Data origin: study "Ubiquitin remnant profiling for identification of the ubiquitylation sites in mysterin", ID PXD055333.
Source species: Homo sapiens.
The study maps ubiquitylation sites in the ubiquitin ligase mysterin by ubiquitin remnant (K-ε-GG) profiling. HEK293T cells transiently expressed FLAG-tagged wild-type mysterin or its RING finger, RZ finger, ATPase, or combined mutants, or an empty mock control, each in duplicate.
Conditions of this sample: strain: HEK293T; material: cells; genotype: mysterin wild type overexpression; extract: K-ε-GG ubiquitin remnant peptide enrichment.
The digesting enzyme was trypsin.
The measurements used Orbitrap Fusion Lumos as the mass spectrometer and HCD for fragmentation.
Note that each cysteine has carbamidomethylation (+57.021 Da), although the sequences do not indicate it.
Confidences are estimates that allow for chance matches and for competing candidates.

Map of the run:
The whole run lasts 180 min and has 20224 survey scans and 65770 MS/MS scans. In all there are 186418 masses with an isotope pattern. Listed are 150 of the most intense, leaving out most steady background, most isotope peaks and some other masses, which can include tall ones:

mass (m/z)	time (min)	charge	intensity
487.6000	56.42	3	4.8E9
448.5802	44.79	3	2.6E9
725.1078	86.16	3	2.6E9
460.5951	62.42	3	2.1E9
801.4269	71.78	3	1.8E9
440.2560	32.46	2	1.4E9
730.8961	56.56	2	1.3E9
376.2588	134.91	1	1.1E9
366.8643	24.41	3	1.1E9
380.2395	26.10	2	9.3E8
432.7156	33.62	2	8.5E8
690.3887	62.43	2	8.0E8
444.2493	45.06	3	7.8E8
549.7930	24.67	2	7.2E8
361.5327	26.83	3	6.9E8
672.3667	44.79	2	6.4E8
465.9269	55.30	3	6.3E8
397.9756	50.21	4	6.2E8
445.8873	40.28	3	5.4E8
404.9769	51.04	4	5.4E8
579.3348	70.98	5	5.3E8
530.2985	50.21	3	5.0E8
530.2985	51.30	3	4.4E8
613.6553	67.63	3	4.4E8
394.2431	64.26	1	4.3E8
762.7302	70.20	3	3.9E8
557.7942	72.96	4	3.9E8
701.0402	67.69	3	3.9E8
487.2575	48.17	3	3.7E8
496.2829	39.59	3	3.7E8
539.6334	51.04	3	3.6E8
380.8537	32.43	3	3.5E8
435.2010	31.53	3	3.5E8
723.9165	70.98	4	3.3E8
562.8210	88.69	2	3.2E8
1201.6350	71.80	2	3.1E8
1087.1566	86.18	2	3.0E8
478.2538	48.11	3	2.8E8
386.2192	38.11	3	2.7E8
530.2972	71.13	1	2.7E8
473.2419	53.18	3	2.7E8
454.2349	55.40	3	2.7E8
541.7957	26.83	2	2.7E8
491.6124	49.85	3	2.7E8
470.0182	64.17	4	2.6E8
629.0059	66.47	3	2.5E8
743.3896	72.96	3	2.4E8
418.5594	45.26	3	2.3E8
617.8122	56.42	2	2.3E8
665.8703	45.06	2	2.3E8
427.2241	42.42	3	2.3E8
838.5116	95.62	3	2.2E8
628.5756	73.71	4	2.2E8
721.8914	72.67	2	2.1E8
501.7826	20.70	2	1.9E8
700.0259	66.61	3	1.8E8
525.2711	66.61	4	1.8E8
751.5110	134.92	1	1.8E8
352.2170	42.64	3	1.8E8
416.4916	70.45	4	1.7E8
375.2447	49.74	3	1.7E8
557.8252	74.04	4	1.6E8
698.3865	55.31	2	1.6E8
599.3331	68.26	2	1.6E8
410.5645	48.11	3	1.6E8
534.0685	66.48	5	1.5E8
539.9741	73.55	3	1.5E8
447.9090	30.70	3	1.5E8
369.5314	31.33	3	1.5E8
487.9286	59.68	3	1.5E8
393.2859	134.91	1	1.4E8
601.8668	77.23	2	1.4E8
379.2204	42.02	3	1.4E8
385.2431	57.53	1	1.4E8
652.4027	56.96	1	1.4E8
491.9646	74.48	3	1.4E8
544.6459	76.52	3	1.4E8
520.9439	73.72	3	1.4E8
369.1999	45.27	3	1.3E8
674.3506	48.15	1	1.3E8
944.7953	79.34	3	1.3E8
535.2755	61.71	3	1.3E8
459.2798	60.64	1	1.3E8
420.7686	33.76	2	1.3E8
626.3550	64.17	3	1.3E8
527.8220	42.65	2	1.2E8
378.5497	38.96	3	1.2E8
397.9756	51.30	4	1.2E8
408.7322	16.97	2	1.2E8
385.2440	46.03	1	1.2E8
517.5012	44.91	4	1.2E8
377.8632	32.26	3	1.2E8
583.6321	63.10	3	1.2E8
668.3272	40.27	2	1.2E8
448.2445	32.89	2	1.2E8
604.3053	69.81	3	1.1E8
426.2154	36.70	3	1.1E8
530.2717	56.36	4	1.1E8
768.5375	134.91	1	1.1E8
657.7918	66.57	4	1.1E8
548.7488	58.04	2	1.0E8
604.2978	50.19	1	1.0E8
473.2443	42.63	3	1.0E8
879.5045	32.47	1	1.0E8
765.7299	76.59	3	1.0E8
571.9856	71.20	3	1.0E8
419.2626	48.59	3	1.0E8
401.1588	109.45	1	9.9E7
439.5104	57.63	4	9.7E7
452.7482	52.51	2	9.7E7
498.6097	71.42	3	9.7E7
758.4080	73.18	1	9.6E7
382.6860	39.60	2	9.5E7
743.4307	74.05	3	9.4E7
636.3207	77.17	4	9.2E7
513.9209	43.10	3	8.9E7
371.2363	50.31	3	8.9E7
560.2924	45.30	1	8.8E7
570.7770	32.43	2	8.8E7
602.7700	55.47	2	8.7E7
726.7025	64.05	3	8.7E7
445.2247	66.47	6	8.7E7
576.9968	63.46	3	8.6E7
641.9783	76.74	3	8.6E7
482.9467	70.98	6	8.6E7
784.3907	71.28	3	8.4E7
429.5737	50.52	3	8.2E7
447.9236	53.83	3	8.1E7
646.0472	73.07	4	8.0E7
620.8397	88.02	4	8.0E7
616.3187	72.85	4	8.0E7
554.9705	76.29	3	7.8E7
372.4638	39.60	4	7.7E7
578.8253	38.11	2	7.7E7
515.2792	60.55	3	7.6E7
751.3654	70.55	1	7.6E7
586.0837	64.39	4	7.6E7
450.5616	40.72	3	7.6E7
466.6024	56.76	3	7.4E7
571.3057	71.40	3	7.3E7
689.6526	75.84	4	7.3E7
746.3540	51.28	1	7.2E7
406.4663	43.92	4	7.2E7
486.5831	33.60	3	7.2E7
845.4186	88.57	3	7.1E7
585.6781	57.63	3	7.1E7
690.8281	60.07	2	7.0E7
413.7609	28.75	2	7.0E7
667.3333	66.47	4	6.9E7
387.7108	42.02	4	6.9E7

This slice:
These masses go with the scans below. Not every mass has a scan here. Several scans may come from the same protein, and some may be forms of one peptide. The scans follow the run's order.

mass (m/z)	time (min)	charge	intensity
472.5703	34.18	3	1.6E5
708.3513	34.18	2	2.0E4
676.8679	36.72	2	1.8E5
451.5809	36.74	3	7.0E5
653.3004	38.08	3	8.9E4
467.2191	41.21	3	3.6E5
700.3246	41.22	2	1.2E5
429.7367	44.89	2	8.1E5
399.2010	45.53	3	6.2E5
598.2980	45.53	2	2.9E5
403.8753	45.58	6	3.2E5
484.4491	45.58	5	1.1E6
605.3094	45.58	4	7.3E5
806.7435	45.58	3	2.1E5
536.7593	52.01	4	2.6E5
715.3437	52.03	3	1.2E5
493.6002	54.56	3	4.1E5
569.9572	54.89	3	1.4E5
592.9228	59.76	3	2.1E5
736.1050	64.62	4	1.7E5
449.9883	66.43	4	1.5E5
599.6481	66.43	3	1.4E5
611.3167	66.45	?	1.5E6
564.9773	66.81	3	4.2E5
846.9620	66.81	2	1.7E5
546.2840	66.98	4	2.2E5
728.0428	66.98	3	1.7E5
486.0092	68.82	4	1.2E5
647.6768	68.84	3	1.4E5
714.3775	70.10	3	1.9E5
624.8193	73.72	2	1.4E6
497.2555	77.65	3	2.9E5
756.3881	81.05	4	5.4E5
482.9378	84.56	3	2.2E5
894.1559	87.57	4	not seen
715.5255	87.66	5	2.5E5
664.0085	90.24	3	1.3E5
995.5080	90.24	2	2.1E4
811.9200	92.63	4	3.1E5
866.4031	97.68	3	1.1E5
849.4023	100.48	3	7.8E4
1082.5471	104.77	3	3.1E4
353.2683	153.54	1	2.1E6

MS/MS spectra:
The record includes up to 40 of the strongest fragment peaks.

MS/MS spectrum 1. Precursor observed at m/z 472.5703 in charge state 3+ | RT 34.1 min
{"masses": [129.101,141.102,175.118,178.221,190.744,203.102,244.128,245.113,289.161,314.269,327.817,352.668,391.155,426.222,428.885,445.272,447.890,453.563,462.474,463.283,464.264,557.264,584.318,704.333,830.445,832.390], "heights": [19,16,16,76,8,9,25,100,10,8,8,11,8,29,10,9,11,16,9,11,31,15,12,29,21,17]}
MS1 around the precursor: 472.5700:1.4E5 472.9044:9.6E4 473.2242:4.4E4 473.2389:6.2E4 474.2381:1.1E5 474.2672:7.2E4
Fragment ions: 175.118 is y(1)+ +R | 289.161 is y(2)+ +N | 426.222 is y(3)+ +H | 557.264 is y(4)+ +M | 704.333 is y(5)+ +F | 352.668 is y(5)++ | 832.390 is y(6)+ +Q | 584.318 is b(4)+
Hits: {"K(gg)QNVQFMHNR": "confident, 99%"}

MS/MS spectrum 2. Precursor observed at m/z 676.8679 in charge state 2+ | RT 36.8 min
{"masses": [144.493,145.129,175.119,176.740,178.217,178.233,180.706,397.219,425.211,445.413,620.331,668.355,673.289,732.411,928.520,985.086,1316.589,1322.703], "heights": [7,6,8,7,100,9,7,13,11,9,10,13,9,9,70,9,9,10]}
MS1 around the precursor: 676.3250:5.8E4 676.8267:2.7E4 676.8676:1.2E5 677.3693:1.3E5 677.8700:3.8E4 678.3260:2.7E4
Fragment ions: 175.119 is y(1)+ +R | 732.411 is y(5)+ | 928.520 is y(7)+ +PV | 620.331 is y(10)++ +SSH | 425.211 is b(4)+ | 397.219 is a(4)+ | 668.355 is prec-NH3++
Hits: {"LSSHPVLSK(gg)DR": "fairly confident, 90%"}

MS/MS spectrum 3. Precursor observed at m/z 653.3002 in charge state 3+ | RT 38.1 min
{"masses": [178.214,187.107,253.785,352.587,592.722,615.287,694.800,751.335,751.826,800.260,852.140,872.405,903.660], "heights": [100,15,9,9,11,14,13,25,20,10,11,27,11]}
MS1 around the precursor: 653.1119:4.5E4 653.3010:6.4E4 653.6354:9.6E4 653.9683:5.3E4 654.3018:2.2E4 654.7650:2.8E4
Fragment ions: 694.800 is y(11)++ | 751.335 is y(12)++ +L | 872.405 is y(13)++ +K(gg) | 187.107 is a(2)+
Hits: {"DVK(gg)LAEAHQQECCQK": "tentative, 60%"}

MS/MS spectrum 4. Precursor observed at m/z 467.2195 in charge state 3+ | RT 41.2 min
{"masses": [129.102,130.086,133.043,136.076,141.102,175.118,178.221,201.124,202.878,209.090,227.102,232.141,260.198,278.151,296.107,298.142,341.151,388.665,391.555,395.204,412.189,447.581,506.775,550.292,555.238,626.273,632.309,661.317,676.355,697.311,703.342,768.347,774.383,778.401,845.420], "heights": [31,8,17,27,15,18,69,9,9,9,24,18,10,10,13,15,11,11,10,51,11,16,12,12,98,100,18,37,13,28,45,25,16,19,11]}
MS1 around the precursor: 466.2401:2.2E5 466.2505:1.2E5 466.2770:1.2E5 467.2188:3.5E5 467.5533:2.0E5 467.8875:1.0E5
Fragment ions: 175.118 is y(1)+ +R | 232.141 is y(2)+ +G | 395.204 is y(3)+ +Y | 555.238 is y(4)+ +C | 626.273 is y(5)+ +A | 697.311 is y(6)+ +A | 768.347 is y(7)+ +A | 632.309 is b(4)+ | 703.342 is b(5)+ +A | 774.383 is b(6)+ +A | 845.420 is b(7)+ +A | 227.102 is internal-PE | 298.142 is internal-PEA | 133.043 is immonium C(cam) | 136.076 is immonium Y
Hits: {"K(gg)YPEAAACYGR": "confident, 99%"}

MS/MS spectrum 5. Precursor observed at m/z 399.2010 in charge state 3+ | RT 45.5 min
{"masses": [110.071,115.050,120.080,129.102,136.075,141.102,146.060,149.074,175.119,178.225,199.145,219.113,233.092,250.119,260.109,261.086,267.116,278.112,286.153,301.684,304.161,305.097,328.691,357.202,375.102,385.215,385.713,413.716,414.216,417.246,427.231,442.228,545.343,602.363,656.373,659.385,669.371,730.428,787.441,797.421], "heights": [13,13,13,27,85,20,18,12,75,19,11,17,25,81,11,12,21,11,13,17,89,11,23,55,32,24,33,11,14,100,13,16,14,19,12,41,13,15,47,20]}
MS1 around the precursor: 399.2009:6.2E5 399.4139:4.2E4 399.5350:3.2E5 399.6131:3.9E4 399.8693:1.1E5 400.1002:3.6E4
Fragment ions: 175.119 is y(1)+ +R | 304.161 is y(2)+ +E | 417.246 is y(3)+ +L | 659.385 is y(4)+ +K(gg) | 787.441 is y(5)+ +Q | 278.112 is b(2)+ +NY | 286.153 is y(2)-H2O+ | 385.215 is y(5)-H2O++ | 385.713 is y(5)-NH3++ | 261.086 is b(2)-NH3+ | 250.119 is a(2)+ | 260.109 is internal-MQ | 136.075 is immonium Y
Hits: {"NYMQK(gg)LER": "confident, 99%"}

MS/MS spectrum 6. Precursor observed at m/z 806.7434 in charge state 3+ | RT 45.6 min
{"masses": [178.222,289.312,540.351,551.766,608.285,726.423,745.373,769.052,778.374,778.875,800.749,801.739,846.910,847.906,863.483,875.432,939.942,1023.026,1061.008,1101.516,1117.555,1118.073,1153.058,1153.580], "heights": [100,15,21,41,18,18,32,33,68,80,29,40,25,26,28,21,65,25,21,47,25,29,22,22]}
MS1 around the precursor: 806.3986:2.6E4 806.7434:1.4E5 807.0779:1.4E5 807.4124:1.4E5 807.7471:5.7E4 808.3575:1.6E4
Fragment ions: 875.432 is y(7)+ | 1101.516 is y(9)+ +PE | 608.285 is y(10)++ +N | 778.374 is y(13)++ +PDK | 846.910 is y(14)++ +H | 939.942 is y(15)++ +W | 1061.008 is y(16)++ +K(gg) | 1117.555 is y(17)++ +L | 745.373 is y(17)+++ | 1153.058 is y(18)++ +A | 769.052 is y(18)+++ | 540.351 is b(4)+ | 726.423 is b(5)+ +W | 863.483 is b(6)+ +H | 800.749 is prec-H2O+++ | 778.875 is y(13)++ isotope
Hits: {"LALK(gg)WHPDKNPENKEEAER": "confident, 99%"}

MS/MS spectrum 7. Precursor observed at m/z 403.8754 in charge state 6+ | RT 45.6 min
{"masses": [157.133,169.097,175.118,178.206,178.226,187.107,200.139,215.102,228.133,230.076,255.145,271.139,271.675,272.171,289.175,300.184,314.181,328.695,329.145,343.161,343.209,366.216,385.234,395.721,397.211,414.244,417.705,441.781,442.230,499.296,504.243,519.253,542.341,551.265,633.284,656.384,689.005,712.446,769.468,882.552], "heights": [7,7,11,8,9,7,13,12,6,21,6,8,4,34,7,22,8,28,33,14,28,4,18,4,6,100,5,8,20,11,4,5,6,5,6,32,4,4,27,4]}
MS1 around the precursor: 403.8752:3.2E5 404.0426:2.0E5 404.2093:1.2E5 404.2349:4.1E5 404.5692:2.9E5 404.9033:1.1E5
Fragment ions: 175.118 is y(1)+ +R | 504.243 is y(4)+ +EAE | 633.284 is y(5)+ +E | 551.265 is y(9)++ | 519.253 is y(13)+++ | 157.133 is a(2)+
Hits: {"LALK(gg)WHPDKNPENKEEAER": "tentative, 60%", "LALKWHPDK(gg)NPENKEEAER": "doubtful, 25%", "LALKWHPDKNPENK(gg)EEAER": "doubtful, 5%"}

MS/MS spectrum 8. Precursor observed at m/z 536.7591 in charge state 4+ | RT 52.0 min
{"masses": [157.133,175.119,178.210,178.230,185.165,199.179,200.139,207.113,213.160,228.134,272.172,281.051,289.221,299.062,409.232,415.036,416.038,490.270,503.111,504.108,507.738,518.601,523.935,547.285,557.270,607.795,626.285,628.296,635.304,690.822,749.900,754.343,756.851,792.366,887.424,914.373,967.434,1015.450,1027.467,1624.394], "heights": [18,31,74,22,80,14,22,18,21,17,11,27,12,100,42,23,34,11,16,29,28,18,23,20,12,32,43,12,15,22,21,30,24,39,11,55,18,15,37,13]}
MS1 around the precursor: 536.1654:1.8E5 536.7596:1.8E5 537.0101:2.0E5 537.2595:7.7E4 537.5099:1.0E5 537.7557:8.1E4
Fragment ions: 175.119 is y(1)+ +R | 409.232 is y(3)+ +PH | 626.285 is y(5)+ +GC | 754.343 is y(6)+ +Q | 914.373 is y(7)+ +C | 1027.467 is y(8)+ +I | 635.304 is y(9)++ +K(gg) | 756.851 is y(11)++ +DQ | 792.366 is y(12)++ +A | 213.160 is b(2)+ +VL | 690.822 is y(10)-NH3++ | 185.165 is a(2)+ | 228.134 is internal-LGG | 557.270 is internal-ADQK(gg)
Hits: {"VLGGSFADQK(gg)ICQGCPHR": "confident, 99%"}

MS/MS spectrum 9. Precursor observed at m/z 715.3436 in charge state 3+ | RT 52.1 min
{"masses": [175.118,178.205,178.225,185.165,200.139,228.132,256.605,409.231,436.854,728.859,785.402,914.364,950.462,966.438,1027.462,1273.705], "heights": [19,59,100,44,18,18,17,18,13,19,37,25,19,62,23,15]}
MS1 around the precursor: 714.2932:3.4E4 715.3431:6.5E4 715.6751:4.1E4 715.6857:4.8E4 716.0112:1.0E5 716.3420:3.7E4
The same neutral mass as scan 8, at another charge and at about the same time. Recurring here: scan 8's y(1)+, y(3)+, y(7)+ and y(8)+.
Fragment ions: 175.118 is y(1)+ +R | 409.231 is y(3)+ +PH | 914.364 is y(7)+ | 1027.462 is y(8)+ +I | 966.438 is y(16)++ | 185.165 is a(2)+
Hits: {"VLGGSFADQK(gg)ICQGCPHR": "fairly confident, 90%"}

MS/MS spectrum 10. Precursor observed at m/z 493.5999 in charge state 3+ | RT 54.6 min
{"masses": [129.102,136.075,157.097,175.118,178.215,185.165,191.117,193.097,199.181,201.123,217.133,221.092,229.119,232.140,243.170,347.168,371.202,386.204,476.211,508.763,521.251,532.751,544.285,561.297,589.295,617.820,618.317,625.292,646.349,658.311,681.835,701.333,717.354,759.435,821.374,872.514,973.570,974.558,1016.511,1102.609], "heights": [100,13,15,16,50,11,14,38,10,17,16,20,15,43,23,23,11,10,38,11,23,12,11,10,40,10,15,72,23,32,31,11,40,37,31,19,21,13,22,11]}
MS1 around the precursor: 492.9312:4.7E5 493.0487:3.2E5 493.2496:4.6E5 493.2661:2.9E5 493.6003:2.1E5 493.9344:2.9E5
Fragment ions: 646.349 is y(4)+ | 759.435 is y(5)+ +L | 872.514 is y(6)+ +I | 973.570 is y(7)+ +T | 1102.609 is y(8)+ +E | 157.097 is b(2)+ +GV | 386.204 is y(3)-H2O+ | 129.102 is a(2)+ | 136.075 is immonium Y
Hits: {"GVGYETILK(gg)EQK": "fairly confident, 95%", "GVGYETILKEQK(gg)": "doubtful, 5%"}

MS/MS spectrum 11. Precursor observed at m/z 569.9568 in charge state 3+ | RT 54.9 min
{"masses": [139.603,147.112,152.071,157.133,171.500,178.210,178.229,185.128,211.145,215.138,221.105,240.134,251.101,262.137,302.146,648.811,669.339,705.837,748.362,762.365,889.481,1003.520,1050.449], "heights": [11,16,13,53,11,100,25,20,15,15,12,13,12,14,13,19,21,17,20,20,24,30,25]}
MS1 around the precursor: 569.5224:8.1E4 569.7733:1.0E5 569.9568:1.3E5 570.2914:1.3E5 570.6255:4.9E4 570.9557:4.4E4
Fragment ions: 147.112 is y(1)+ +K | 262.137 is y(2)+ +D | 889.481 is y(7)+ | 1003.520 is y(8)+ +N | 705.837 is y(11)++ +DYE | 762.365 is y(12)++ +I | 185.128 is b(2)+ +AL | 157.133 is a(2)+
Hits: {"ALIDYENSNK(gg)ALDK": "fairly confident, 90%"}

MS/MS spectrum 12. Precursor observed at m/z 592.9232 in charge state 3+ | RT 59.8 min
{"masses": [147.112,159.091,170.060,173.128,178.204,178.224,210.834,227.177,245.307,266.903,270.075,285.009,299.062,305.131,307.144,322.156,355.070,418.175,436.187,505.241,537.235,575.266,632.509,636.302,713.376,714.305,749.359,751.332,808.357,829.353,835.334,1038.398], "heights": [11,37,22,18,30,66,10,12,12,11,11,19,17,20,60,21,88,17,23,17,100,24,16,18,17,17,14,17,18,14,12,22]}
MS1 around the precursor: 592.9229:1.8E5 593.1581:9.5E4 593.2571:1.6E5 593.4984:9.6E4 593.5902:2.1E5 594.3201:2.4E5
Fragment ions: 147.112 is y(1)+ +K | 307.144 is y(2)+ +C | 436.187 is y(3)+ +E | 537.235 is y(4)+ +T | 636.302 is y(5)+ +V | 751.332 is y(6)+ +D | 808.357 is y(7)+ +G | 1038.398 is y(9)+ +DD | 714.305 is y(11)++ +K(gg)F | 418.175 is y(3)-H2O+ | 575.266 is b(3)-NH3+ | 322.156 is a(2)+ | 505.241 is internal-K(gg)FD | 159.091 is immonium W
Hits: {"WYK(gg)FDDGDVTECK": "confident, 99%"}

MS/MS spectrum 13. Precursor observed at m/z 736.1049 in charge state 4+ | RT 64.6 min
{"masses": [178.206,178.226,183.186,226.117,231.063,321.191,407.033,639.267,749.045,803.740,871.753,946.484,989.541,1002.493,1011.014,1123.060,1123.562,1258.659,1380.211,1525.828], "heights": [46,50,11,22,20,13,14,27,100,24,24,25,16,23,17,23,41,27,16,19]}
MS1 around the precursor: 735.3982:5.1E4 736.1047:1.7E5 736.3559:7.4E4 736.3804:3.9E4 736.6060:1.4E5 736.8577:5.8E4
Fragment ions: 1258.659 is y(10)+ | 946.484 is y(14)++ | 1123.060 is y(17)++ +PQQ | 749.045 is y(17)+++ | 231.063 is b(2)+ +DD | 1123.562 is y(17)++ isotope
Hits: {"DDVFGYPQQFEDK(gg)PALSK(gg)TEDRK": "doubtful, 25%"}

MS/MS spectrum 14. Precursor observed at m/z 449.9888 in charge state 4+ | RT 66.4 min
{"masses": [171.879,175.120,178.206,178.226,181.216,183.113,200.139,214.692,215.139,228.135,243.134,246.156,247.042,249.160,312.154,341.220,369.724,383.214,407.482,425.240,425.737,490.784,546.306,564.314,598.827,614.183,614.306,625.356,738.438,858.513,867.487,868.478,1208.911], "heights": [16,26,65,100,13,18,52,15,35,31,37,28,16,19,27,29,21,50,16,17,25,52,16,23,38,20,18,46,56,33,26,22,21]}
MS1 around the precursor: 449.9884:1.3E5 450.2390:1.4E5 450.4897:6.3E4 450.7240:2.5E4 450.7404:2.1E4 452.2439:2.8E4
Fragment ions: 175.120 is y(1)+ +R | 246.156 is y(2)+ +A | 383.214 is y(3)+ +H | 625.356 is y(4)+ +K(gg) | 738.438 is y(5)+ +I | 369.724 is y(5)++ | 867.487 is y(6)+ +E | 490.784 is y(7)++ +L | 598.827 is y(9)++ +SE | 228.135 is b(2)+ +NL | 341.220 is b(3)+ +I | 425.240 is y(6)-H2O++ | 425.737 is y(6)-NH3++ | 546.306 is y(8)-H2O++ | 200.139 is a(2)+ | 215.139 is internal-IE-CO | 243.134 is internal-IE
Hits: {"NLIEMSELEIK(gg)HAR": "confident, 99%"}

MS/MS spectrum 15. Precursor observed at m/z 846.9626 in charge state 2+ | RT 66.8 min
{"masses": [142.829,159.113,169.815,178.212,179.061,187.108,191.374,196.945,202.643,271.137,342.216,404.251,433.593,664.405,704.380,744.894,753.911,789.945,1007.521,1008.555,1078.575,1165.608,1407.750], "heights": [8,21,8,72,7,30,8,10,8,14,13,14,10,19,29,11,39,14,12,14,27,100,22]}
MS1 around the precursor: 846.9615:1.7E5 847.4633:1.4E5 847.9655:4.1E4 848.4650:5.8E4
Fragment ions: 404.251 is y(4)+ | 664.405 is y(6)+ +LF | 1078.575 is y(10)+ | 1165.608 is y(11)+ +S | 1407.750 is y(12)+ +K(gg) | 704.380 is y(12)++ | 753.911 is y(13)++ +V | 187.108 is b(2)+ +SV | 159.113 is a(2)+ | 342.216 is internal-VK(gg)
Hits: {"SVVK(gg)SADEVLFTGVK": "fairly confident, 90%"}

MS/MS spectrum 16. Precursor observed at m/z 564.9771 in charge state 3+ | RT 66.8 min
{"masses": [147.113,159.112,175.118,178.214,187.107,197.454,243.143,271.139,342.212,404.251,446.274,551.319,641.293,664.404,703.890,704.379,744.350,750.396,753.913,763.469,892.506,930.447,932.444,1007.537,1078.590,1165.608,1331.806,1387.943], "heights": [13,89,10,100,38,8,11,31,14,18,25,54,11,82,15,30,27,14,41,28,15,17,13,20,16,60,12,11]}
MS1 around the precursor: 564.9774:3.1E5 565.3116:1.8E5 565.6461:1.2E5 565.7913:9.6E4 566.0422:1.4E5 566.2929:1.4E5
Same neutral mass as scan 15, in a different charge state and at about the same time. Shared peaks include scan 15's b(2)+, y(4)+, y(6)+, y(10)+, y(11)+, y(12)++ and y(13)++.
Fragment ions: 147.113 is y(1)+ +K | 404.251 is y(4)+ +TGV | 551.319 is y(5)+ +F | 664.404 is y(6)+ +L | 763.469 is y(7)+ +V | 892.506 is y(8)+ +E | 1007.537 is y(9)+ +D | 1078.590 is y(10)+ +A | 1165.608 is y(11)+ +S | 704.379 is y(12)++ +K(gg) | 753.913 is y(13)++ +V | 187.107 is b(2)+ +SV | 930.447 is b(8)+ | 159.112 is a(2)+ | 342.212 is internal-VK(gg)
Hits: {"SVVK(gg)SADEVLFTGVK": "confident, 99%"}

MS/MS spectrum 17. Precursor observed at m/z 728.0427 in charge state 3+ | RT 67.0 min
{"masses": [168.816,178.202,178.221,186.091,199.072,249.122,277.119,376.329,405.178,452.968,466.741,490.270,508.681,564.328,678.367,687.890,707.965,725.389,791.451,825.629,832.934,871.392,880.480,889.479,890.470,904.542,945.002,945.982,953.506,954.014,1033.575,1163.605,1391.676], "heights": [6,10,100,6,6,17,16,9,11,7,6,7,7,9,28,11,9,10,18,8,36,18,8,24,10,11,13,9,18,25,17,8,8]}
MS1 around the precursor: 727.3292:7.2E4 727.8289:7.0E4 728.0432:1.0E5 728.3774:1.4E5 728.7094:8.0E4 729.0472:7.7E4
Fragment ions: 564.328 is y(3)+ +FK(gg)R | 678.367 is y(4)+ +N | 791.451 is y(5)+ +I | 904.542 is y(6)+ +L | 1033.575 is y(7)+ +E | 832.934 is y(13)++ | 889.479 is y(14)++ +L | 953.506 is y(15)++ +Q | 277.119 is b(2)+ +FE | 405.178 is b(3)+ +Q | 1391.676 is b(12)+ | 880.480 is y(14)-H2O++ | 945.002 is y(15)-NH3++ | 249.122 is a(2)+ | 954.014 is y(15)++ isotope
Hits: {"FEQLSESAKEELINFK(gg)R": "confident, 99%"}

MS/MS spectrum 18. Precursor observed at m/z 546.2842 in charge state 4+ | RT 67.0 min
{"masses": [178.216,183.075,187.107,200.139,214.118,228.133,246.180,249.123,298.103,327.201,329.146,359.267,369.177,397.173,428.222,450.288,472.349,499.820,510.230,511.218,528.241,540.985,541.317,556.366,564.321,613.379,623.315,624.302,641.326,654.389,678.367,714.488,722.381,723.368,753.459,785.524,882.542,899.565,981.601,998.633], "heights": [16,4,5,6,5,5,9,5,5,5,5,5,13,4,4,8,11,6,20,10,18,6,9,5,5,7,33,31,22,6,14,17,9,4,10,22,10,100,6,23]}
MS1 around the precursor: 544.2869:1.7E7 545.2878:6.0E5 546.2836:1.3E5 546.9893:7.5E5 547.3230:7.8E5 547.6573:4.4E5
Fragment ions: 564.321 is y(3)+ +FK(gg)R | 678.367 is y(4)+ +N | 249.123 is a(2)+
Hits: {"FEQLSESAKEELINFK(gg)R": "tentative, 55%"}

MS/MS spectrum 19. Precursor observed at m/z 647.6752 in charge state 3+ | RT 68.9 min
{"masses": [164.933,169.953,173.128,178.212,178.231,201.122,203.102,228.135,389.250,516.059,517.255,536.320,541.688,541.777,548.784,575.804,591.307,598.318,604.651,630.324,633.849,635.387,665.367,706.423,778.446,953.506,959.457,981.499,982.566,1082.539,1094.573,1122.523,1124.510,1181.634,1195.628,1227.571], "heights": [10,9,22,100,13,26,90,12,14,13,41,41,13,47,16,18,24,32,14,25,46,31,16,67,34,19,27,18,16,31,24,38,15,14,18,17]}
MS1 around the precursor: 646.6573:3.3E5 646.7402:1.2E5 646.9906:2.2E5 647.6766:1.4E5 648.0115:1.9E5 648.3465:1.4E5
Fragment ions: 389.250 is y(2)+ +K(gg)K | 536.320 is y(3)+ +F | 635.387 is y(4)+ +V | 706.423 is y(5)+ +A | 982.566 is y(7)+ +YL | 630.324 is b(5)+ | 959.457 is b(8)+ +EAE | 1122.523 is b(9)+ +Y | 1094.573 is y(8)-NH3+
Hits: {"MKQELEAEYLAVFK(gg)K": "fairly confident, 85%", "MKQELEAEYLAVFKK(gg)": "doubtful, 15%"}

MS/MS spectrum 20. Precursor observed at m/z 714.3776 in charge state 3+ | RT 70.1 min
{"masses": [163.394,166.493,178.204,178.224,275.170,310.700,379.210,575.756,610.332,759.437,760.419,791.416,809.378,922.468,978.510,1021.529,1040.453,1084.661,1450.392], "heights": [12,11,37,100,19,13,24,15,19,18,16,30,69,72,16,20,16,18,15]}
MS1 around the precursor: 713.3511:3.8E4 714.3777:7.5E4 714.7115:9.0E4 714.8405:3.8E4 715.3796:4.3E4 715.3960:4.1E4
Fragment ions: 275.170 is y(2)+ +QK | 809.378 is y(8)+ | 922.468 is y(9)+ +L | 1021.529 is y(10)+ +V | 379.210 is b(4)+ | 791.416 is b(8)+ | 610.332 is b(11)++ +SK(gg)V
Hits: {"ALGHPAMLSK(gg)VLGGSFADQK": "fairly confident, 90%"}

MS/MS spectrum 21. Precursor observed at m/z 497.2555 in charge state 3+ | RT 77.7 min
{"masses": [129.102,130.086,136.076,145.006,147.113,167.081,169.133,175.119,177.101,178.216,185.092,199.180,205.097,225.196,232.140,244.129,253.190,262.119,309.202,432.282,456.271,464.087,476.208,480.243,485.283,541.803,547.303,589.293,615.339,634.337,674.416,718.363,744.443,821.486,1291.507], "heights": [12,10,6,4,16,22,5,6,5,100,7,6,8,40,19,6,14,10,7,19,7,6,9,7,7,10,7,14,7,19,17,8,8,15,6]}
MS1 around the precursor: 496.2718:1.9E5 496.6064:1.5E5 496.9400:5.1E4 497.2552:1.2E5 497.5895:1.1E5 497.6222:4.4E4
Fragment ions: 147.113 is y(1)+ +K | 432.282 is y(4)+ +SVV | 674.416 is y(5)+ +K(gg) | 821.486 is y(6)+ +F | 541.803 is y(9)++ +GGF | 615.339 is y(10)++ +F | 129.102 is y(1)-H2O+ | 130.086 is y(1)-NH3+ | 262.119 is internal-FGG
Hits: {"EMFGGFFK(gg)SVVK": "confident, 99%"}

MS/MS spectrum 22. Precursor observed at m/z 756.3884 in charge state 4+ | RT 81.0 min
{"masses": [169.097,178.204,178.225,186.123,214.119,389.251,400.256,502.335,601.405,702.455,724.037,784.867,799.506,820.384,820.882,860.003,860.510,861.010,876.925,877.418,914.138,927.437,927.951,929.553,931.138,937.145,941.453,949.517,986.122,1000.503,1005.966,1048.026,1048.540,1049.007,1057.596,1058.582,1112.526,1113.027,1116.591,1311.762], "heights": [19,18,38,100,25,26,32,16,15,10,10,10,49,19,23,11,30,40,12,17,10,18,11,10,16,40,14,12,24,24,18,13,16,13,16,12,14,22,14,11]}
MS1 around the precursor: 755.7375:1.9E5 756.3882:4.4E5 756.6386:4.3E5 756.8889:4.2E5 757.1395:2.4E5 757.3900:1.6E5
Fragment ions: 389.251 is y(2)+ +K(gg)K | 502.335 is y(3)+ +I | 601.405 is y(4)+ +V | 702.455 is y(5)+ +T | 799.506 is y(6)+ +P | 400.256 is y(6)++ | 1057.596 is y(8)+ +EE | 1116.591 is y(19)++ | 937.145 is y(24)+++ | 214.119 is b(2)+ +NV | 1112.526 is b(20)++ | 186.123 is a(2)+ | 1113.027 is b(20)++ isotope
Hits: {"NVADDYIHTAACLHSLALEEPTVIK(gg)K": "leaning, 80%", "NVADDYIHTAACLHSLALEEPTVIKK(gg)": "doubtful, 10%"}

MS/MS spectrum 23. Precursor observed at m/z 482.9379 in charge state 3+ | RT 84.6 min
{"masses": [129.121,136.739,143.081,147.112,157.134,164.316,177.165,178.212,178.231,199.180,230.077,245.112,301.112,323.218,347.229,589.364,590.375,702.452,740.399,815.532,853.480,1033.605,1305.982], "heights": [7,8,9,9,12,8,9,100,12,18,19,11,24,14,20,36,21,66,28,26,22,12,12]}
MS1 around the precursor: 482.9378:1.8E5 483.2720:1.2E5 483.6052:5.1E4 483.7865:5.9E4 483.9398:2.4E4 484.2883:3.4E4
Fragment ions: 147.112 is y(1)+ +K | 347.229 is y(3)+ +SL | 589.364 is y(4)+ +K(gg) | 702.452 is y(5)+ +I | 815.532 is y(6)+ +I | 1033.605 is y(8)+ +SM | 230.077 is b(2)+ +ND | 301.112 is b(3)+ +A
Hits: {"NDALSMIIK(gg)SLK": "confident, 99%"}

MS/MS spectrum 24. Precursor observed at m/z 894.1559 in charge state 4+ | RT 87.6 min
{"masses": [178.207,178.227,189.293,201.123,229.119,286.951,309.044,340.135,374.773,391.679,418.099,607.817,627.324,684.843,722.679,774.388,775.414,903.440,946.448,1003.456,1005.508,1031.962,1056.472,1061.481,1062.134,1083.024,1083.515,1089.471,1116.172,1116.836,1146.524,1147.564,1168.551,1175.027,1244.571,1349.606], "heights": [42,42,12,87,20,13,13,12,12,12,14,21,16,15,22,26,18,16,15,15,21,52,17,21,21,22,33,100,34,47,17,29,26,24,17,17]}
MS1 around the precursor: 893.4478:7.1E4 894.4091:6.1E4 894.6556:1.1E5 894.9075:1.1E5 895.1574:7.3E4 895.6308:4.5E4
Fragment ions: 627.324 is y(5)+ | 774.388 is y(6)+ +F | 903.440 is y(7)+ +E | 1147.564 is y(9)+ +PF | 1349.606 is y(11)+ +DS | 1003.456 is y(19)++ | 1031.962 is y(20)++ +G | 1089.471 is y(21)++ +N(deam) | 1061.481 is y(29)+++ | 229.119 is b(2)+ +DI | 201.123 is a(2)+
Hits: {"DIYDK(gg)YGKEGLN(deam)GGGGGGSHFDSPFEFGFTFR": "fairly confident, 90%"}

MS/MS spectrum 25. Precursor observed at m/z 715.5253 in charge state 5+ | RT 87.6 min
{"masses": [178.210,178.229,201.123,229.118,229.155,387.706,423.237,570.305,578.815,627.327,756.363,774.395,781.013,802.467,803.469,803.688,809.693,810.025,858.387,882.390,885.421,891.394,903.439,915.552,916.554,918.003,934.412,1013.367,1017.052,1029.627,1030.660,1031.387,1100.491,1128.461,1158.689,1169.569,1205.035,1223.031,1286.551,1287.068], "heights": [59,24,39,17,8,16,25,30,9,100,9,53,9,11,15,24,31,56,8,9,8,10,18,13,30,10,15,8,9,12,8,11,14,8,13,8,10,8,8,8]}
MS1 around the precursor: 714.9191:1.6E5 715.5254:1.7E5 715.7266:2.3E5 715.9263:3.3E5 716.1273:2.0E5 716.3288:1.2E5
Same neutral mass as scan 24, in a different charge state and at about the same time. A modification may sit on another residue here, which would move the fragments between the two sites. Recurring here: that scan's b(2)+, y(5)+, y(6)+ and y(7)+.
Fragment ions: 423.237 is y(3)+ +TFR | 570.305 is y(4)+ +F | 627.327 is y(5)+ +G | 774.395 is y(6)+ +F | 387.706 is y(6)++ | 903.439 is y(7)+ +E | 229.118 is b(2)+ +DI | 756.363 is b(12)++ | 809.693 is b(23)+++ | 885.421 is y(7)-H2O+ | 1205.035 is b(23)-H2O++ | 201.123 is a(2)+ | 810.025 is b(23)+++ isotope
Hits: {"DIYDKYGK(gg)EGLN(deam)GGGGGGSHFDSPFEFGFTFR": "fairly confident, 90%"}

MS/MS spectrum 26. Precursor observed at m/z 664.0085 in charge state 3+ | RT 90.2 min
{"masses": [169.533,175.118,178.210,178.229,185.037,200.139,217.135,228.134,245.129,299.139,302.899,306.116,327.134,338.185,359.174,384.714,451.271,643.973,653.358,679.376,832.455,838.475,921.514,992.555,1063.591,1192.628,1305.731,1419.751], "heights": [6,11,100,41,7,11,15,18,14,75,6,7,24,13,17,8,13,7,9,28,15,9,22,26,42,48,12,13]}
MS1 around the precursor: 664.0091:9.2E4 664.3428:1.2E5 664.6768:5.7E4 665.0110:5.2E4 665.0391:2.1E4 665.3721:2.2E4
Fragment ions: 175.118 is y(1)+ +R | 338.185 is y(2)+ +Y | 451.271 is y(3)+ +L | 679.376 is y(5)+ +DL | 921.514 is y(6)+ +K(gg) | 992.555 is y(7)+ +A | 1063.591 is y(8)+ +A | 1192.628 is y(9)+ +E | 1305.731 is y(10)+ +I | 653.358 is y(10)++ | 1419.751 is y(11)+ +N | 832.455 is y(13)++ +ML | 327.134 is b(2)+ +YY | 299.139 is a(2)+ | 200.139 is internal-LN-CO | 228.134 is internal-LN | 359.174 is internal-MLN
Hits: {"YYMLNIEAAK(gg)DLLYR": "confident, 99%"}

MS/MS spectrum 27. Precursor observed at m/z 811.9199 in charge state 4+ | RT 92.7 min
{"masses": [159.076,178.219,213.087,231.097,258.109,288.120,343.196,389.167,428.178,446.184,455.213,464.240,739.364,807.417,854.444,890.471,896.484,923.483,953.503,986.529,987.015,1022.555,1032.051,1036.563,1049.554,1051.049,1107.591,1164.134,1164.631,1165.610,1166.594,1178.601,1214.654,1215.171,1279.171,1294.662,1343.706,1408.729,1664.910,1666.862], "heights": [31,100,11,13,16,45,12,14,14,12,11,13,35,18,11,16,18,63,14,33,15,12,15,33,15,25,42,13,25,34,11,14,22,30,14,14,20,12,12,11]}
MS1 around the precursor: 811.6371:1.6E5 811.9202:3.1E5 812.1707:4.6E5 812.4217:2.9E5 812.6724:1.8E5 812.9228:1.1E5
Fragment ions: 464.240 is y(4)+ | 739.364 is y(6)+ +FQ | 923.483 is y(8)+ +LA | 1036.563 is y(9)+ +L | 1165.610 is y(10)+ +E | 1664.910 is y(14)+ | 986.529 is y(17)++ +GHL | 1051.049 is y(18)++ +E | 1107.591 is y(19)++ +L | 1164.134 is y(20)++ +I | 1214.654 is y(21)++ +T | 1279.171 is y(22)++ +E | 1343.706 is y(23)++ +E | 159.076 is b(2)+ +TG | 288.120 is b(3)+ +E | 389.167 is b(4)+ +T | 446.184 is b(5)+ +G | 428.178 is b(5)-H2O+ | 807.417 is prec-H2O++++ | 213.087 is internal-ET-H2O | 231.097 is internal-ET | 1164.631 is y(20)++ isotope
Hits: {"TGETGIEETILEGHLGVTK(gg)ELLAFQTSEK": "confident, 99%"}

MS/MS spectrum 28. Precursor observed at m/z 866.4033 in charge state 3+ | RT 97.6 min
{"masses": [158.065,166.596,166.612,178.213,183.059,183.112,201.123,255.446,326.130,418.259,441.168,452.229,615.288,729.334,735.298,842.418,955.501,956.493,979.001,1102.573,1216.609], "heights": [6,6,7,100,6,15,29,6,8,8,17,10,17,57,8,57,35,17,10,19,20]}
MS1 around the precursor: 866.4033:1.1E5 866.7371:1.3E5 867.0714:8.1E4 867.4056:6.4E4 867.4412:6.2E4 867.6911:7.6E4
Fragment ions: 452.229 is y(3)+ +YNR | 615.288 is y(4)+ +Y | 729.334 is y(5)+ +N | 842.418 is y(6)+ +I | 955.501 is y(7)+ +L | 1102.573 is y(8)+ +F | 1216.609 is y(9)+ +N | 441.168 is b(4)-H2O+ | 735.298 is b(6)-H2O+ | 201.123 is a(2)+
Hits: {"EVDDFFEQEK(gg)NFLINYYNR": "fairly confident, 90%"}

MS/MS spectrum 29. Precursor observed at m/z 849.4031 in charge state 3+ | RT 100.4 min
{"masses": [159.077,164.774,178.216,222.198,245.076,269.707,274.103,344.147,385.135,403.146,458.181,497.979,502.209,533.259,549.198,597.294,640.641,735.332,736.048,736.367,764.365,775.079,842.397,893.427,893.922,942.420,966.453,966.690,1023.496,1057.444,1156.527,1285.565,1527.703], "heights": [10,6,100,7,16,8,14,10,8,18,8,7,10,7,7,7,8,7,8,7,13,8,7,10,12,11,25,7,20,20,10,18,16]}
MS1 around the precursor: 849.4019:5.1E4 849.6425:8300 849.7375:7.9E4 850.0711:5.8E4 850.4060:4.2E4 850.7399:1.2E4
Fragment ions: 533.259 is y(4)+ | 942.420 is y(7)+ +DFF | 1057.444 is y(8)+ +D | 1156.527 is y(9)+ +V | 1285.565 is y(10)+ +E | 1527.703 is y(11)+ +K(gg) | 764.365 is y(11)++ | 842.397 is y(13)++ +GV | 966.453 is y(15)++ +FT | 159.077 is b(2)+ +SA | 274.103 is b(3)+ +D | 403.146 is b(4)+ +E | 502.209 is b(5)+ +V | 385.135 is b(4)-H2O+ | 597.294 is b(6)-H2O+ | 736.367 is b(13)-H2O++ | 245.076 is internal-DE | 344.147 is internal-DEV
Hits: {"SADEVLFTGVK(gg)EVDDFFEQEK": "confident, 99%"}

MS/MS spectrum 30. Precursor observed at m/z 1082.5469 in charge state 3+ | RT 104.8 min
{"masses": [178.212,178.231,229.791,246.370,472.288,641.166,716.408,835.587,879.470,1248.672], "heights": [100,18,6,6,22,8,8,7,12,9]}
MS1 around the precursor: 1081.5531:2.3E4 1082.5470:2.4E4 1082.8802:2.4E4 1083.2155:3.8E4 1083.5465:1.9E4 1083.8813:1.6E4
Fragment ions: 472.288 is y(4)+ | 879.470 is y(7)+ +YMI | 1248.672 is y(10)+ +QQL | 716.408 is b(6)+
Hits: {"GFVGLK(gg)NAGATCYMNSVIQQLYMIPSIR": "tentative, 60%"}

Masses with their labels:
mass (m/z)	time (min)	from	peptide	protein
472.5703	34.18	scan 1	K(gg)QNVQFMHNR	USP9X
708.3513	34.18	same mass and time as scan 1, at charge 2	K(gg)QNVQFMHNR	USP9X
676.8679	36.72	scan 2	LSSHPVLSK(gg)DR	SNX5
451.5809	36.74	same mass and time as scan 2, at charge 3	LSSHPVLSK(gg)DR	SNX5
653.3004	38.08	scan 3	DVK(gg)LAEAHQQECCQK (uncertain)	SNX5, if the peptide is right
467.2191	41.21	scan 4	K(gg)YPEAAACYGR	STUB1
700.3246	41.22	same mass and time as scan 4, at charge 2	K(gg)YPEAAACYGR	STUB1
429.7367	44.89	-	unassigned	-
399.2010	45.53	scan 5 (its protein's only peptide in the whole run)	NYMQK(gg)LER	MLF1 (rests on one peptide)
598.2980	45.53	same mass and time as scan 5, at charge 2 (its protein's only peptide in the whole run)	NYMQK(gg)LER	MLF1 (rests on one peptide)
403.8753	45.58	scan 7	LALK(gg)WHPDKNPENKEEAER (site uncertain)	DNAJB6 (or a close relative)
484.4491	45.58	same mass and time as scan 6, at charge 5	LALK(gg)WHPDKNPENKEEAER	DNAJB6 (or a close relative)
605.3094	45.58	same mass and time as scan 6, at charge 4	LALK(gg)WHPDKNPENKEEAER	DNAJB6 (or a close relative)
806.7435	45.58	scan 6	LALK(gg)WHPDKNPENKEEAER	DNAJB6 (or a close relative)
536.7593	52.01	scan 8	VLGGSFADQK(gg)ICQGCPHR	USP9X (or a close relative)
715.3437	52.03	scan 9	VLGGSFADQK(gg)ICQGCPHR	USP9X (or a close relative)
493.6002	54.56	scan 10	GVGYETILK(gg)EQK (site uncertain)	GPRC5C
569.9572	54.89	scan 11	ALIDYENSNK(gg)ALDK	SNX5
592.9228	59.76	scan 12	WYK(gg)FDDGDVTECK	USP9X (or a close relative)
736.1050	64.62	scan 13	DDVFGYPQQFEDK(gg)PALSK(gg)TEDRK (only a guess)	USP9X, if the peptide is right
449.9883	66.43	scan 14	NLIEMSELEIK(gg)HAR	SNX5
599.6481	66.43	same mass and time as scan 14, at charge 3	NLIEMSELEIK(gg)HAR	SNX5
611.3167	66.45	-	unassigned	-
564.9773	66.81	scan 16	SVVK(gg)SADEVLFTGVK	SNX5
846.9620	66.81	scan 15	SVVK(gg)SADEVLFTGVK	SNX5
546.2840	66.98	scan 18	FEQLSESAKEELINFK(gg)R (uncertain)	SNX5, if the peptide is right
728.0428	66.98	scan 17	FEQLSESAKEELINFK(gg)R	SNX5
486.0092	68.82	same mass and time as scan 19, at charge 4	MKQELEAEYLAVFK(gg)K (site uncertain)	SNX5
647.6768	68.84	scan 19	MKQELEAEYLAVFK(gg)K (site uncertain)	SNX5
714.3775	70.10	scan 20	ALGHPAMLSK(gg)VLGGSFADQK	USP9X
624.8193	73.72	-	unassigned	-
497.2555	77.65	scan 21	EMFGGFFK(gg)SVVK	SNX5
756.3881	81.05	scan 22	NVADDYIHTAACLHSLALEEPTVIK(gg)K (site uncertain)	SNX5
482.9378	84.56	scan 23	NDALSMIIK(gg)SLK	USP9X (or a close relative)
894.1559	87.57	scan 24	DIYDK(gg)YGKEGLN(deam)GGGGGGSHFDSPFEFGFTFR	DNAJB6
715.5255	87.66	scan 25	DIYDKYGK(gg)EGLN(deam)GGGGGGSHFDSPFEFGFTFR	DNAJB6
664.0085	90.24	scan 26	YYMLNIEAAK(gg)DLLYR	SNX5
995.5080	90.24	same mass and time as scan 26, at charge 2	YYMLNIEAAK(gg)DLLYR	SNX5
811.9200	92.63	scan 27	TGETGIEETILEGHLGVTK(gg)ELLAFQTSEK	USP9X
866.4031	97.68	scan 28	EVDDFFEQEK(gg)NFLINYYNR	SNX5
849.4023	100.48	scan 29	SADEVLFTGVK(gg)EVDDFFEQEK	SNX5
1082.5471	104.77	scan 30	GFVGLK(gg)NAGATCYMNSVIQQLYMIPSIR (uncertain)	USP9X (or a close relative), if the peptide is right
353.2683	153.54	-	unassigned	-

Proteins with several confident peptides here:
- Scans 1, 8, 9, 12, 20, 23 and 27: 6 peptides of Ubiquitin carboxyl-terminal hydrolase 9X (USP9X, Q93008). These scans cover residues 304-315, 1417-1445, 1703-1730, 1897-1909 and 1993-2002 of its 2554 residues. 3 of the peptides could also come from a close relative. Scans 13 and 30 may belong here too.
- Scans 2, 11, 14, 15, 16, 17, 19, 21, 22, 26, 28 and 29: 11 peptides of Sorting nexin-5 (SNX5, Q9Y5X3). These scans cover residues 124-138, 150-160, 181-222, 239-264, 297-311, 315-328, 350-366 and 375-388 of its 404 residues. Scans 3 and 18 may belong here too.
- Scans 6, 7, 24 and 25: 2 peptides of DnaJ homolog subfamily B member 6 (DNAJB6, O75190). These scans cover residues 26-44 and 63-94 of its 326 residues. 1 of the peptides could also come from a close relative.